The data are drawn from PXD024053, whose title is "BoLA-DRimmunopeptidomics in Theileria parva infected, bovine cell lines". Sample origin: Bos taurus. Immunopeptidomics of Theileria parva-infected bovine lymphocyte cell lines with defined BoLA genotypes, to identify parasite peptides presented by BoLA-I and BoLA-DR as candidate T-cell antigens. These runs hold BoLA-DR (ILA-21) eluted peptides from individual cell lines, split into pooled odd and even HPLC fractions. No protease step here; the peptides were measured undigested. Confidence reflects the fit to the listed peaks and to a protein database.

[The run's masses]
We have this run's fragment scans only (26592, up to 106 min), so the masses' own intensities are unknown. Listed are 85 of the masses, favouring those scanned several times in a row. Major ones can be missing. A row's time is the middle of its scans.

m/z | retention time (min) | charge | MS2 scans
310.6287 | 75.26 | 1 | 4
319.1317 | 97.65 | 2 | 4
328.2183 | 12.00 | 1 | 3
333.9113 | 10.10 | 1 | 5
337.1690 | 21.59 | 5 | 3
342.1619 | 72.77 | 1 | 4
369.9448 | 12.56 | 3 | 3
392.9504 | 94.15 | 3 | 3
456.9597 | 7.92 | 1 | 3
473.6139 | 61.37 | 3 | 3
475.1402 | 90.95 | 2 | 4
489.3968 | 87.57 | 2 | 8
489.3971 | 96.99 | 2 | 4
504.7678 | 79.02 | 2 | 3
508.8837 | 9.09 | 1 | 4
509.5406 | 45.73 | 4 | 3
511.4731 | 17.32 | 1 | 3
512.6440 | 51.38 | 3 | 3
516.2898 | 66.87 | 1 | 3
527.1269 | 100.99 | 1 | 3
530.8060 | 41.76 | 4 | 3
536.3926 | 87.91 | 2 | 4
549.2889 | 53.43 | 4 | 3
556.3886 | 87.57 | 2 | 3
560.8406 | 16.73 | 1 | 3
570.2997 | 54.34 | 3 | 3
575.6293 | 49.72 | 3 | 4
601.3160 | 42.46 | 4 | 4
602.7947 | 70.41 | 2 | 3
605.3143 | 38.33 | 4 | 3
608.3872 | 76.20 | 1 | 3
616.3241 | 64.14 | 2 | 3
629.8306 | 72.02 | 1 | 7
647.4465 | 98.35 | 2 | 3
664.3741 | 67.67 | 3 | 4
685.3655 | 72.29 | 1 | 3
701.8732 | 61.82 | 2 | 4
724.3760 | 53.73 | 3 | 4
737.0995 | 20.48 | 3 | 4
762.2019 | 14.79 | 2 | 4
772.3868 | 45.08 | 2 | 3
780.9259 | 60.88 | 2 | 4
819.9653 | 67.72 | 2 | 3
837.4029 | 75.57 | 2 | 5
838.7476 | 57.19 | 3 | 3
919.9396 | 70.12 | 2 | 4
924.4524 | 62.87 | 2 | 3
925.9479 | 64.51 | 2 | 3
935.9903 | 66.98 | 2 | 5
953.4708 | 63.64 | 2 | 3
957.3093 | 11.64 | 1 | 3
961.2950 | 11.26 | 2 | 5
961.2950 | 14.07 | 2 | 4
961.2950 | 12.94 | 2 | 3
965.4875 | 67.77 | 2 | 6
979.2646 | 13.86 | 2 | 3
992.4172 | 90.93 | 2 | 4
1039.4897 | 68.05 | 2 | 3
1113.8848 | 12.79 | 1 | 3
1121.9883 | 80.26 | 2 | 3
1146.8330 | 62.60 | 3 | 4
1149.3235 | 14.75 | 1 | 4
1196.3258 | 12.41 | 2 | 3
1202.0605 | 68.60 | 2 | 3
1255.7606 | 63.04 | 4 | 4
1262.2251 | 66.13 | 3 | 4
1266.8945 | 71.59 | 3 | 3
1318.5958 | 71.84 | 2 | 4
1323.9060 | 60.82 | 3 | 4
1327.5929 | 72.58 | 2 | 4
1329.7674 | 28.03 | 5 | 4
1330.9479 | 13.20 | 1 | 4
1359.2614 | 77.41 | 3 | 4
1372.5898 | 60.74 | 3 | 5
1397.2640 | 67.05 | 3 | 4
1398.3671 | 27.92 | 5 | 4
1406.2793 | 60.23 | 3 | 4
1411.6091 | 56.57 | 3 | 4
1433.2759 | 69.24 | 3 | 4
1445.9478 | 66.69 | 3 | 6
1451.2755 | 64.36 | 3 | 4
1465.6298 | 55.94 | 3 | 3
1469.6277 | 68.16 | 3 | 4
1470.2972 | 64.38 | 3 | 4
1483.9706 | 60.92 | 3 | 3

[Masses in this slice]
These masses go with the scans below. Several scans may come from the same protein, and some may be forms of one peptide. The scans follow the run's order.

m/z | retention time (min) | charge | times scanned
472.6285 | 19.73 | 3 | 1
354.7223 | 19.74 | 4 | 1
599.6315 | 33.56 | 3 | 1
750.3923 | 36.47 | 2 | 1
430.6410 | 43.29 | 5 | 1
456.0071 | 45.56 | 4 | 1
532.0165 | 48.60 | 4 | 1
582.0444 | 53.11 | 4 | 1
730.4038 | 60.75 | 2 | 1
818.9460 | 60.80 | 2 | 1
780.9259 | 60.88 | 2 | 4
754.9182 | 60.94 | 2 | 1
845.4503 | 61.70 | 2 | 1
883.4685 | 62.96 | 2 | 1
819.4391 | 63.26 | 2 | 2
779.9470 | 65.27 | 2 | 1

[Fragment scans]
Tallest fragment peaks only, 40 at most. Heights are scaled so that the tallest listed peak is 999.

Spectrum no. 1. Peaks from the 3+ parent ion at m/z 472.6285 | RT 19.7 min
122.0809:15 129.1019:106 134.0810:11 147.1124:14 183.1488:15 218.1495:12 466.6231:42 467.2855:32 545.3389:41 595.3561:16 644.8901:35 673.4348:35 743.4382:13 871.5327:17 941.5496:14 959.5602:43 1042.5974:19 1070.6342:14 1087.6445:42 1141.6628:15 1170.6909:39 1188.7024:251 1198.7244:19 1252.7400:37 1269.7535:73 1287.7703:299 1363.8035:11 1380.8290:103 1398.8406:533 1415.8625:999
First choice: KVTKSAQKAQKAK
Est. probability: 0.99
Other candidates: none close
Protein: Elongation factor 1-alpha 1 (EEF1A1, P68103)
What each peak is: 129.1019 = y1-H2O; 147.1124 = y1; 218.1495 = y2; 466.6231 = parent-H2O^3+; 545.3389 = y5; 673.4348 = y6; 743.4382 = b7; 871.5327 = b8; 941.5496 = y9-H2O; 959.5602 = y9; 1070.6342 = b10; 1170.6909 = y11-H2O; 1188.7024 = y11; 1198.7244 = b11; 1252.7400 = b12-NH3; 1269.7535 = b12; 1287.7703 = y12; 1415.8625 = parent

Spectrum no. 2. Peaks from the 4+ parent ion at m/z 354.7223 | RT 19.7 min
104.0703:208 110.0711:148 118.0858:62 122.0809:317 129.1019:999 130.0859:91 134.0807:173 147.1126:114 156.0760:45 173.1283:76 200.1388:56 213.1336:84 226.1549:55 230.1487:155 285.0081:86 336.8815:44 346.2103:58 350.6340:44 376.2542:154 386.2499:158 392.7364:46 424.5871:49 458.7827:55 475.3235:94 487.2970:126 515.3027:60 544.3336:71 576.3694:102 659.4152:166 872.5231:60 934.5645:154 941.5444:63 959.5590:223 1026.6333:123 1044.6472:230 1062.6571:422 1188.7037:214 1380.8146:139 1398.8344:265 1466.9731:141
Same neutral mass as scan 1, in a different charge state and at about the same time. Recurring here: scan 1's y1, y9 and y11.
First choice: KVTKSAQKAQKAK
Est. probability: 0.90
Other candidates: none close
Protein: Elongation factor 1-alpha 1 (EEF1A1, P68103)
What each peak is: 129.1019 = y1-H2O; 130.0859 = y1-NH3; 147.1126 = y1; 200.1388 = y2-H2O; 392.7364 = y7-NH3^2+; 544.3336 = y10^2+; 872.5231 = y8; 941.5444 = y9-H2O; 959.5590 = y9; 1188.7037 = y11

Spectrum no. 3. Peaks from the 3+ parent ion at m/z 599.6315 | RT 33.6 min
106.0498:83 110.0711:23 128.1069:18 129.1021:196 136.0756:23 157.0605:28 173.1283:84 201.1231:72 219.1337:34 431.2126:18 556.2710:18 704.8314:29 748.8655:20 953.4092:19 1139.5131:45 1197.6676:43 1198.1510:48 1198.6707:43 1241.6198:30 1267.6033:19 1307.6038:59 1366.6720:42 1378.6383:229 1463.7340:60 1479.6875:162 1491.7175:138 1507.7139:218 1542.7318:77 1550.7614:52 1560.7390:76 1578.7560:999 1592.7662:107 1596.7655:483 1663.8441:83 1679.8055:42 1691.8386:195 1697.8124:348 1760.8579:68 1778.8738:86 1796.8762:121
First choice: VTTEVKSVEMHHEALS
Est. probability: 0.99
Other candidates: none close
Protein: Elongation factor 1-alpha 1 (EEF1A1, P68103)
What each peak is: 106.0498 = y1; 110.0711 = immonium H; 173.1283 = a2; 201.1231 = b2; 219.1337 = y2; 431.2126 = b4; 556.2710 = y5; 953.4092 = y8; 1139.5131 = y10; 1241.6198 = b11; 1267.6033 = y11; 1366.6720 = y12; 1507.7139 = b13; 1550.7614 = a14; 1560.7390 = b14-H2O; 1578.7560 = b14; 1596.7655 = y14; 1663.8441 = a15; 1679.8055 = y15-H2O; 1691.8386 = b15; 1697.8124 = y15; 1796.8762 = parent

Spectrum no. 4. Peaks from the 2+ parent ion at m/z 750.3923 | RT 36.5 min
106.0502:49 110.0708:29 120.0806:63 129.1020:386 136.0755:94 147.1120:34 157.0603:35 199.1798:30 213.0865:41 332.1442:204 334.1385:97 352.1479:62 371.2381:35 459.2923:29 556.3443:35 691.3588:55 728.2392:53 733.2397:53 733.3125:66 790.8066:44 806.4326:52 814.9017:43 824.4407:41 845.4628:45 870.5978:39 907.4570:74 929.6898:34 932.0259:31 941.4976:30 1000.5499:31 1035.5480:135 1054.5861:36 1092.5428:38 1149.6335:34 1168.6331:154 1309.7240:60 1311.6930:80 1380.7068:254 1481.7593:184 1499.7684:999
First choice: STYIKKIGYNPDT
Est. probability: 0.99
Other candidates: none close
Protein: Elongation factor 1-alpha 1 (EEF1A1, P68103)
What each peak is: 136.0755 = immonium Y; 332.1442 = y3; 334.1385 = b3-H2O; 352.1479 = b3; 907.4570 = y8; 1035.5480 = y9; 1054.5861 = b9; 1168.6331 = b10; 1311.6930 = y11; 1380.7068 = b12; 1499.7684 = parent

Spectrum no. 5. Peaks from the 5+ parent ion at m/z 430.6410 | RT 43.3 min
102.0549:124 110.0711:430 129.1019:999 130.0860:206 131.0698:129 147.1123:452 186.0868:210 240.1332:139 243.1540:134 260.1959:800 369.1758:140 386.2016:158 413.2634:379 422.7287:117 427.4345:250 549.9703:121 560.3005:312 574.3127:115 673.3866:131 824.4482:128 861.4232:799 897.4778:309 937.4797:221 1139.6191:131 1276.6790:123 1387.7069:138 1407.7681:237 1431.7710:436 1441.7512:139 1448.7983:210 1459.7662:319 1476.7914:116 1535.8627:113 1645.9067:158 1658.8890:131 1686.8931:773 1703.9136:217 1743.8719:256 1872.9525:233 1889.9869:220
First choice: KEAGVEKFIHISHLNADIK
Est. probability: 0.99
Other candidates: none close
Protein: NADH dehydrogenase [ubiquinone] 1 alpha subcomplex subunit 9, mitochondrial (NDUFA9, P34943)
What each peak is: 102.0549 = immonium E; 110.0711 = immonium H; 129.1019 = y1-H2O; 130.0860 = y1-NH3; 147.1123 = y1; 186.0868 = int NA; 240.1332 = b2-H2O; 260.1959 = y2; 369.1758 = b4-NH3; 386.2016 = b4; 560.3005 = y5; 574.3127 = y10^2+; 673.3866 = y6; 824.4482 = y14-NH3^2+; 897.4778 = y8; 1139.6191 = b10; 1407.7681 = y12; 1448.7983 = a13; 1459.7662 = b13-NH3; 1476.7914 = b13; 1535.8627 = y13; 1686.8931 = b15-NH3; 1703.9136 = b15; 1872.9525 = b17-NH3; 1889.9869 = b17

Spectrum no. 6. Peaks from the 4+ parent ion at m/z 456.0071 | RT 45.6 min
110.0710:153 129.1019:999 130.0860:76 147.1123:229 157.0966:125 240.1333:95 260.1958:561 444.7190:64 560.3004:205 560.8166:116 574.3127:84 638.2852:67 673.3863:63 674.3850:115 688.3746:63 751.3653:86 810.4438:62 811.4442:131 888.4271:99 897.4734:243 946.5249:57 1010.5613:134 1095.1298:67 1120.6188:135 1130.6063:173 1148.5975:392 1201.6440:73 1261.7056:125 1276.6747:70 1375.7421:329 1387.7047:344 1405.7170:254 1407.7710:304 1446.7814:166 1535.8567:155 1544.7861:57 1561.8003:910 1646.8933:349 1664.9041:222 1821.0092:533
Against scan 5, the neutral mass is about 328.17 Da lighter. Recurring here: scan 5's y1, y2, y5, y6, y8, y10^2+, y12 and y13. Shifted by that mass: that scan's b10 to 811.4442 (b7 here), b15 to 1375.7421 (b12 here), b17 to 1561.8003 (b14 here).
First choice: GVEKFIHISHLNADIK
Est. probability: 0.99
Other candidates: none close
Protein: NADH dehydrogenase [ubiquinone] 1 alpha subcomplex subunit 9, mitochondrial (NDUFA9, P34943)
What each peak is: 110.0710 = immonium H; 129.1019 = a2; 130.0860 = y1-NH3; 147.1123 = y1; 157.0966 = b2; 260.1958 = y2; 560.3004 = y5; 574.3127 = y10^2+; 673.3863 = y6; 674.3850 = b6; 688.3746 = b12^2+; 810.4438 = y7; 811.4442 = b7; 897.4734 = y8; 1010.5613 = y9; 1130.6063 = b10-H2O; 1261.7056 = b11; 1375.7421 = b12; 1407.7710 = y12; 1446.7814 = b13; 1535.8567 = y13; 1544.7861 = b14-NH3; 1561.8003 = b14; 1646.8933 = y14-H2O; 1664.9041 = y14

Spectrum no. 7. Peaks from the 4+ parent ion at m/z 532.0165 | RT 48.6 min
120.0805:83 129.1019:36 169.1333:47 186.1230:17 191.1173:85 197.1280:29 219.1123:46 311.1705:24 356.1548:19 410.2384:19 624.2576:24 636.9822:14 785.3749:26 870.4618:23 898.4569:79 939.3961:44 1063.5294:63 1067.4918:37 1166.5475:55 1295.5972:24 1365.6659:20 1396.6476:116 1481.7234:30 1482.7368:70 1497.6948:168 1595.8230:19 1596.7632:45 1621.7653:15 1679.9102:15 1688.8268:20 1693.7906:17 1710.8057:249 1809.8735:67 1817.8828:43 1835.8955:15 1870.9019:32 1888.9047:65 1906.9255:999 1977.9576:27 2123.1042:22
First choice: FAPVNVTTEVKSVEMHHEA
Est. probability: 0.99
Other candidates: none close
Protein: Elongation factor 1-alpha 1 (EEF1A1, P68103)
What each peak is: 120.0805 = immonium F; 169.1333 = int PV-CO; 191.1173 = a2; 197.1280 = int PV; 219.1123 = b2; 311.1705 = int PVN; 356.1548 = y3; 410.2384 = int PVNV; 624.2576 = y5; 939.3961 = y8; 1067.4918 = y9; 1166.5475 = y10; 1295.5972 = y11; 1396.6476 = y12; 1497.6948 = y13; 1596.7632 = y14; 1693.7906 = y15-NH3; 1710.8057 = y15; 1809.8735 = y16; 1906.9255 = b17; 1977.9576 = y18

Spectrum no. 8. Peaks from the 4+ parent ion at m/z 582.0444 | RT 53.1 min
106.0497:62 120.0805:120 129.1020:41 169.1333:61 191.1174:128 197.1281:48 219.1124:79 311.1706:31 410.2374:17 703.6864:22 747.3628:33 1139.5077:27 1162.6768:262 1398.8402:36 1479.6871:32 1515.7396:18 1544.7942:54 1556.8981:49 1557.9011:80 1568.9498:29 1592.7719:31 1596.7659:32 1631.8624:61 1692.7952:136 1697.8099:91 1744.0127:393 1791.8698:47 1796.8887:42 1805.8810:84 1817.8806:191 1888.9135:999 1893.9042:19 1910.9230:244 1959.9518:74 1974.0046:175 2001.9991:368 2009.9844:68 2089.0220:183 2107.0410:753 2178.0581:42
Against scan 7, this peptide measures about 200.11 Da heavier. Shared peaks include scan 7's b2. Shifted by that mass: scan 7's b17 to 2107.0410 (b19 here), y8 to 1139.5077 (y10 here), y12 to 1596.7659 (y14 here), y13 to 1697.8099 (y15 here), y14 to 1796.8887 (y16 here).
First choice: FAPVNVTTEVKSVEMHHEALS
Est. probability: 0.99
Other candidates: none close
Protein: Elongation factor 1-alpha 1 (EEF1A1, P68103)
What each peak is: 106.0497 = y1; 120.0805 = immonium F; 169.1333 = int PV-CO; 191.1174 = a2; 197.1281 = int PV; 219.1124 = b2; 311.1706 = int PVN; 410.2374 = int PVNV; 1139.5077 = y10; 1596.7659 = y14; 1697.8099 = y15; 1796.8887 = y16; 1888.9135 = b17-H2O; 1893.9042 = y17-NH3; 1910.9230 = y17; 2009.9844 = y18; 2089.0220 = b19-H2O; 2107.0410 = b19; 2178.0581 = y20

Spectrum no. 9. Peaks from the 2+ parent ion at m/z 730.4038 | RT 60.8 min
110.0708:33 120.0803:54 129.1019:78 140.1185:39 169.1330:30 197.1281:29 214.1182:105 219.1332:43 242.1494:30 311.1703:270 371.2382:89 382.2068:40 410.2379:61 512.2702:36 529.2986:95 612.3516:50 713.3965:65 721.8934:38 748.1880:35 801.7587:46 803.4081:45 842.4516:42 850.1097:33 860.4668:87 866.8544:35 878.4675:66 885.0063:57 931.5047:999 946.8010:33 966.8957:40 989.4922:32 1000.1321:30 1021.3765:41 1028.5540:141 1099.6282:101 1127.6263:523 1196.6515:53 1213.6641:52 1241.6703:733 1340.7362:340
First choice: KPGMVVTFAPVNVT
Est. probability: 0.99
Other candidates: none close
Protein: Elongation factor 1-alpha 1 (EEF1A1, P68103)
What each peak is: 120.0803 = immonium F; 169.1330 = int PV-CO; 197.1281 = int PV; 214.1182 = int VN; 219.1332 = y2; 311.1703 = int PVN; 382.2068 = int APVN; 410.2379 = int PVNV; 512.2702 = y5-NH3; 529.2986 = y5; 612.3516 = b6; 713.3965 = b7; 721.8934 = parent-NH3^2+; 842.4516 = b8-H2O; 860.4668 = b8; 931.5047 = b9; 1028.5540 = b10; 1099.6282 = a11; 1127.6263 = b11; 1241.6703 = b12; 1340.7362 = b13

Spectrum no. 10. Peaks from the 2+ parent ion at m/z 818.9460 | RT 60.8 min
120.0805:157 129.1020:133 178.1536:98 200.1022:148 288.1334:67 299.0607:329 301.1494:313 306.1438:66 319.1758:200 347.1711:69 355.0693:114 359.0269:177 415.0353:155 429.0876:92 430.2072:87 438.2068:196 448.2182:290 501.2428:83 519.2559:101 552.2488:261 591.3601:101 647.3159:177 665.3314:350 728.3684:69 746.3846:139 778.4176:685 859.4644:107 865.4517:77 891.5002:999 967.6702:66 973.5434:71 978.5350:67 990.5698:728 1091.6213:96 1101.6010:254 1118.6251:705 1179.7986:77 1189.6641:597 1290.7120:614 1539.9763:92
First choice: AAGFTAQVIILNHPGQ
Est. probability: 0.99
Other candidates: none close
Protein: Elongation factor 1-alpha 1 (EEF1A1, P68103)
What each peak is: 120.0805 = immonium F; 200.1022 = b3; 288.1334 = int GFT-H2O; 301.1494 = y3; 306.1438 = int GFT; 319.1758 = a4; 347.1711 = b4; 430.2072 = b5-H2O; 438.2068 = y4; 448.2182 = b5; 501.2428 = b6-H2O; 519.2559 = b6; 552.2488 = y5; 647.3159 = b7; 665.3314 = y6; 728.3684 = b8-H2O; 746.3846 = b8; 778.4176 = y7; 859.4644 = b9; 891.5002 = y8; 973.5434 = y9-NH3; 990.5698 = y9; 1101.6010 = y10-NH3; 1118.6251 = y10; 1189.6641 = y11; 1290.7120 = y12

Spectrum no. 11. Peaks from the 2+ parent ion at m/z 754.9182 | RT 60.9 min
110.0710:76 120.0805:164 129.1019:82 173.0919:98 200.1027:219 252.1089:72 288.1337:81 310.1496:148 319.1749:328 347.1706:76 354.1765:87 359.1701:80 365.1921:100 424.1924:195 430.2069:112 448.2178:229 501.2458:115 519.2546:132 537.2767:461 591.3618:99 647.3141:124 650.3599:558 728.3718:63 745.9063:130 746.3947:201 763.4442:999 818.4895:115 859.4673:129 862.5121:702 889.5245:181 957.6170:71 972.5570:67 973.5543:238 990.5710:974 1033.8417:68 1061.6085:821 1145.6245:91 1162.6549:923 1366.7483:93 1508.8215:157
Compared with scan 10, this peptide measures about 128.06 Da lighter. Shared peaks include that scan's b3, b4, b5, b6, b7 and b9. Moved by the same mass: scan 10's y3 to 173.0919 (y2 here), y4 to 310.1496 (y3 here), y5 to 424.1924 (y4 here), y6 to 537.2767 (y5 here), y7 to 650.3599 (y6 here).
First choice: AAGFTAQVIILNHPG
Est. probability: 0.99
Other candidates: none close
Protein: Elongation factor 1-alpha 1 (EEF1A1, P68103)
What each peak is: 110.0710 = immonium H; 120.0805 = immonium F; 173.0919 = y2; 200.1027 = b3; 252.1089 = int NH; 310.1496 = y3; 319.1749 = a4; 347.1706 = b4; 365.1921 = int LNH; 424.1924 = y4; 430.2069 = b5-H2O; 448.2178 = b5; 501.2458 = b6-H2O; 519.2546 = b6; 537.2767 = y5; 647.3141 = b7; 650.3599 = y6; 728.3718 = b8-H2O; 745.9063 = parent-H2O^2+; 763.4442 = y7; 859.4673 = b9; 862.5121 = y8; 972.5570 = b10; 990.5710 = y9; 1061.6085 = y10; 1145.6245 = y11-NH3; 1162.6549 = y11; 1366.7483 = y13; 1508.8215 = parent

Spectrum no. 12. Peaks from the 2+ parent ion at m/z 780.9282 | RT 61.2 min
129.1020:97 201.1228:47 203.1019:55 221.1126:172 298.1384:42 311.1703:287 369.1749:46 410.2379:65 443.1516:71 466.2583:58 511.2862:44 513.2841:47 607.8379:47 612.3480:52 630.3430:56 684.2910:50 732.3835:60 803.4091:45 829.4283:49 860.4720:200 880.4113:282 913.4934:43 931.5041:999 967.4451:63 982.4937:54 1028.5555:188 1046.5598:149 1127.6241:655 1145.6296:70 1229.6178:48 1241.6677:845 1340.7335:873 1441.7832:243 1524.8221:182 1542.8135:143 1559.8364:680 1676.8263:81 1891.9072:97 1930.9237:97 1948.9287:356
Against scan 9, this peptide measures about 101.05 Da heavier. Recurring here: that scan's b6, b8, b9, b10, b11, b12 and b13. Moved by the same mass: scan 9's y5 to 630.3430 (y6 here).
First choice: KPGMVVTFAPVNVTT
Est. probability: 0.99
Other candidates: none close
Protein: Elongation factor 1-alpha 1 (EEF1A1, P68103)
What each peak is: 201.1228 = int VT; 203.1019 = y2-H2O; 221.1126 = y2; 311.1703 = int PVN; 410.2379 = int PVNV; 466.2583 = b9^2+; 511.2862 = int PVNVT; 513.2841 = b5; 612.3480 = b6; 630.3430 = y6; 860.4720 = b8; 913.4934 = b9-H2O; 931.5041 = b9; 1028.5555 = b10; 1127.6241 = b11; 1241.6677 = b12; 1340.7335 = b13; 1441.7832 = b14

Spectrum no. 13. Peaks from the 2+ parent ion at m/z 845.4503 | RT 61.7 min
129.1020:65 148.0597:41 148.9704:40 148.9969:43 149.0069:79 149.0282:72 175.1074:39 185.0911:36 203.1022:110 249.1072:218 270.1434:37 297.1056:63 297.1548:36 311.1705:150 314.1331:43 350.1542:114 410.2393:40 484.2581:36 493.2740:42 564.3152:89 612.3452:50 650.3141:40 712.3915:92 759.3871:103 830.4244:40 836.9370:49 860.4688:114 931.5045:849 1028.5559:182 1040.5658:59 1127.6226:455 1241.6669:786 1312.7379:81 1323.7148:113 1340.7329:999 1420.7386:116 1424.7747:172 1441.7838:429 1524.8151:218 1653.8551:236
Relative to scan 12, the neutral mass is about 129.04 Da heavier. Shared peaks include scan 12's b6, b8, b9, b10, b11, b12, b13 and b14. Moved by the same mass: that scan's y2 to 350.1542 (y3 here), y6 to 759.3871 (y7 here).
First choice: KPGMVVTFAPVNVTTE
Est. probability: 0.99
Other candidates: none close
Protein: Elongation factor 1-alpha 1 (EEF1A1, P68103)
What each peak is: 148.0597 = y1; 175.1074 = int TT-CO; 185.0911 = int TT-H2O; 203.1022 = int TT; 249.1072 = y2; 311.1705 = int PVN; 350.1542 = y3; 410.2393 = int PVNV; 484.2581 = int PGMVV; 564.3152 = b11^2+; 612.3452 = b6; 712.3915 = b14-H2O^2+; 759.3871 = y7; 830.4244 = y8; 836.9370 = parent-NH3^2+; 860.4688 = b8; 931.5045 = b9; 1028.5559 = b10; 1127.6226 = b11; 1241.6669 = b12; 1312.7379 = a13; 1323.7148 = b13-NH3; 1340.7329 = b13; 1441.7838 = b14; 1524.8151 = b15-H2O

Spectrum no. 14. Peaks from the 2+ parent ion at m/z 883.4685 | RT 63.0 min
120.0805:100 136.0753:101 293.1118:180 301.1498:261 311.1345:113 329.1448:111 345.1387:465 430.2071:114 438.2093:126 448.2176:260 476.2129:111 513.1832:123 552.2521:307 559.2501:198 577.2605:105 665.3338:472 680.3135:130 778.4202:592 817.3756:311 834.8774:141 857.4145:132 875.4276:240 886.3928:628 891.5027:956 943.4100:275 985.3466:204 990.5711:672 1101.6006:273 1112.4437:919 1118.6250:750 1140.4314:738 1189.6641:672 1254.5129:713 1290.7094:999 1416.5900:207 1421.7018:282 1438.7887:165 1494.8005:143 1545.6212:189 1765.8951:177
Compared with scan 10, the neutral mass is about 129.04 Da heavier. Shared peaks include scan 10's y5, y6, y7, y8, y9, y10, y11 and y12. Moved by the same mass: that scan's b3 to 329.1448 (b4 here), b4 to 476.2129 (b5 here), b5 to 577.2605 (b6 here), b8 to 875.4276 (b9 here).
First choice: EAAGFTAQVIILNHPGQ
Est. probability: 0.99
Other candidates: none close
Protein: Elongation factor 1-alpha 1 (EEF1A1, P68103)
What each peak is: 120.0805 = immonium F; 301.1498 = y3; 311.1345 = b4-H2O; 329.1448 = b4; 438.2093 = y4; 448.2176 = a5; 476.2129 = b5; 552.2521 = y5; 559.2501 = b6-H2O; 577.2605 = b6; 665.3338 = y6; 778.4202 = y7; 857.4145 = b9-H2O; 875.4276 = b9; 891.5027 = y8; 990.5711 = y9; 1101.6006 = b11; 1118.6250 = y10; 1189.6641 = y11; 1290.7094 = y12; 1494.8005 = y14

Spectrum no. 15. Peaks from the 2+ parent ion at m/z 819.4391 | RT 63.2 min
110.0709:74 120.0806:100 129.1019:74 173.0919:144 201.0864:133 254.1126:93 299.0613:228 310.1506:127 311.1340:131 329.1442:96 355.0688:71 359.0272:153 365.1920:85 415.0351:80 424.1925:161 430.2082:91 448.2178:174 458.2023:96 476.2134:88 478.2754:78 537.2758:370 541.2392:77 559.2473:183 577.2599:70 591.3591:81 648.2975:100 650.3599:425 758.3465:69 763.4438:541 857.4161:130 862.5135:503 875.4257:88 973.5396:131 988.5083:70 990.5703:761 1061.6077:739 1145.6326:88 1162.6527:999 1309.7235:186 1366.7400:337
Against scan 14, this peptide measures about 128.06 Da lighter. The peaks in common include scan 14's b4, b5, b6 and b9. Moved by the same mass: scan 14's y3 to 173.0919 (y2 here), y4 to 310.1506 (y3 here), y5 to 424.1925 (y4 here), y6 to 537.2758 (y5 here), y7 to 650.3599 (y6 here).
First choice: EAAGFTAQVIILNHPG
Est. probability: 0.99
Other candidates: none close
Protein: Elongation factor 1-alpha 1 (EEF1A1, P68103)
What each peak is: 110.0709 = immonium H; 120.0806 = immonium F; 173.0919 = y2; 201.0864 = b2; 254.1126 = b3-H2O; 310.1506 = y3; 311.1340 = b4-H2O; 329.1442 = b4; 365.1920 = int LNH; 424.1925 = y4; 448.2178 = a5; 458.2023 = b5-H2O; 476.2134 = b5; 478.2754 = int ILNH; 537.2758 = y5; 559.2473 = b6-H2O; 577.2599 = b6; 648.2975 = b7; 650.3599 = y6; 758.3465 = b8-H2O; 763.4438 = y7; 857.4161 = b9-H2O; 862.5135 = y8; 875.4257 = b9; 973.5396 = y9-NH3; 988.5083 = b10; 990.5703 = y9; 1061.6077 = y10; 1145.6326 = y11-NH3; 1162.6527 = y11; 1309.7235 = y12; 1366.7400 = y13

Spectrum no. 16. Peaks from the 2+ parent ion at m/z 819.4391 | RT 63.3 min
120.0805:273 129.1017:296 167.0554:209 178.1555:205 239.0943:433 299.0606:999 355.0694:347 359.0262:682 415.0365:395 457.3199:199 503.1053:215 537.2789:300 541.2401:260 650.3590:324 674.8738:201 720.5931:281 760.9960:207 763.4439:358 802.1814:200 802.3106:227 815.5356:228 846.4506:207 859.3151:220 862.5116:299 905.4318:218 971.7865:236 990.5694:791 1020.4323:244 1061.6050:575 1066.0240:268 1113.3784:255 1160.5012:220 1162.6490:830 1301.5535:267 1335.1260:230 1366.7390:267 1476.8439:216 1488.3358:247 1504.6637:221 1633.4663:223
Same precursor as scan 15 and at about the same time. The peaks in common include scan 15's y5, y6, y7, y8, y9, y10, y11 and y13.
First choice: EAAGFTAQVIILNHPG
Est. probability: 0.99
Other candidates: none close
Protein: Elongation factor 1-alpha 1 (EEF1A1, P68103)
What each peak is: 120.0805 = immonium F; 537.2789 = y5; 650.3590 = y6; 674.8738 = y13-H2O^2+; 763.4439 = y7; 862.5116 = y8; 990.5694 = y9; 1061.6050 = y10; 1162.6490 = y11; 1366.7390 = y13

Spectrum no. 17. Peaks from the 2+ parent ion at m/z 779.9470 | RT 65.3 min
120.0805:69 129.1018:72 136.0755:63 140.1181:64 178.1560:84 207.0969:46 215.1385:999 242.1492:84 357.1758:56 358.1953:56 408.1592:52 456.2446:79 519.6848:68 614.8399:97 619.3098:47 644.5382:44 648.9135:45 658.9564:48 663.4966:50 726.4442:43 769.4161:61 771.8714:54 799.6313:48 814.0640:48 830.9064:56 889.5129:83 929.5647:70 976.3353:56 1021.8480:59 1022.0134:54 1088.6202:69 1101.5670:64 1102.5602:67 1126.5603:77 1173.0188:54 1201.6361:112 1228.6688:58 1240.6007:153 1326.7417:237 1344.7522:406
First choice: LQDVYKIGGIGTVPV
Est. probability: 0.90
Other candidates: none close
Protein: Elongation factor 1-alpha 1 (EEF1A1, P68103) (or a close relative)
What each peak is: 136.0755 = immonium Y; 215.1385 = y2; 242.1492 = b2; 357.1758 = b3; 456.2446 = b4; 619.3098 = b5; 1326.7417 = b13-H2O; 1344.7522 = b13

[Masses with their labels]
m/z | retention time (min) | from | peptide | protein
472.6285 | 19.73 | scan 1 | KVTKSAQKAQKAK | EEF1A1
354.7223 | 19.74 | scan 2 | KVTKSAQKAQKAK | EEF1A1
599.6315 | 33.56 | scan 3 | VTTEVKSVEMHHEALS | EEF1A1
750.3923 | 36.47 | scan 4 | STYIKKIGYNPDT | EEF1A1
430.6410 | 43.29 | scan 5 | KEAGVEKFIHISHLNADIK | NDUFA9
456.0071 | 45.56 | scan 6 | GVEKFIHISHLNADIK | NDUFA9
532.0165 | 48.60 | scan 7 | FAPVNVTTEVKSVEMHHEA | EEF1A1
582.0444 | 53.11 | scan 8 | FAPVNVTTEVKSVEMHHEALS | EEF1A1
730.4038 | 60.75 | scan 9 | KPGMVVTFAPVNVT | EEF1A1
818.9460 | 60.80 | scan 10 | AAGFTAQVIILNHPGQ | EEF1A1
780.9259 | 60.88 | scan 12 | KPGMVVTFAPVNVTT | EEF1A1
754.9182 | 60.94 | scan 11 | AAGFTAQVIILNHPG | EEF1A1
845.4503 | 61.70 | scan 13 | KPGMVVTFAPVNVTTE | EEF1A1
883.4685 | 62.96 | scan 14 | EAAGFTAQVIILNHPGQ | EEF1A1
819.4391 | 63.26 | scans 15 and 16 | EAAGFTAQVIILNHPG | EEF1A1
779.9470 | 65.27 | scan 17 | LQDVYKIGGIGTVPV | EEF1A1 (or a close relative)

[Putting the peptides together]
- Scans 1, 2, 3, 4, 7, 8, 9, 10, 11, 12, 13, 14, 15, 16 and 17: 13 peptides of Elongation factor 1-alpha 1 (EEF1A1, P68103). These scans cover residues 175-187, 250-264, 273-300, 336-352 and 450-462 of its 462 residues. 1 of the peptides could also come from a close relative.
- Scans 5 and 6: 2 peptides of NADH dehydrogenase [ubiquinone] 1 alpha subcomplex subunit 9, mitochondrial (NDUFA9, P34943). These scans cover residues 157-175 of its 380 residues.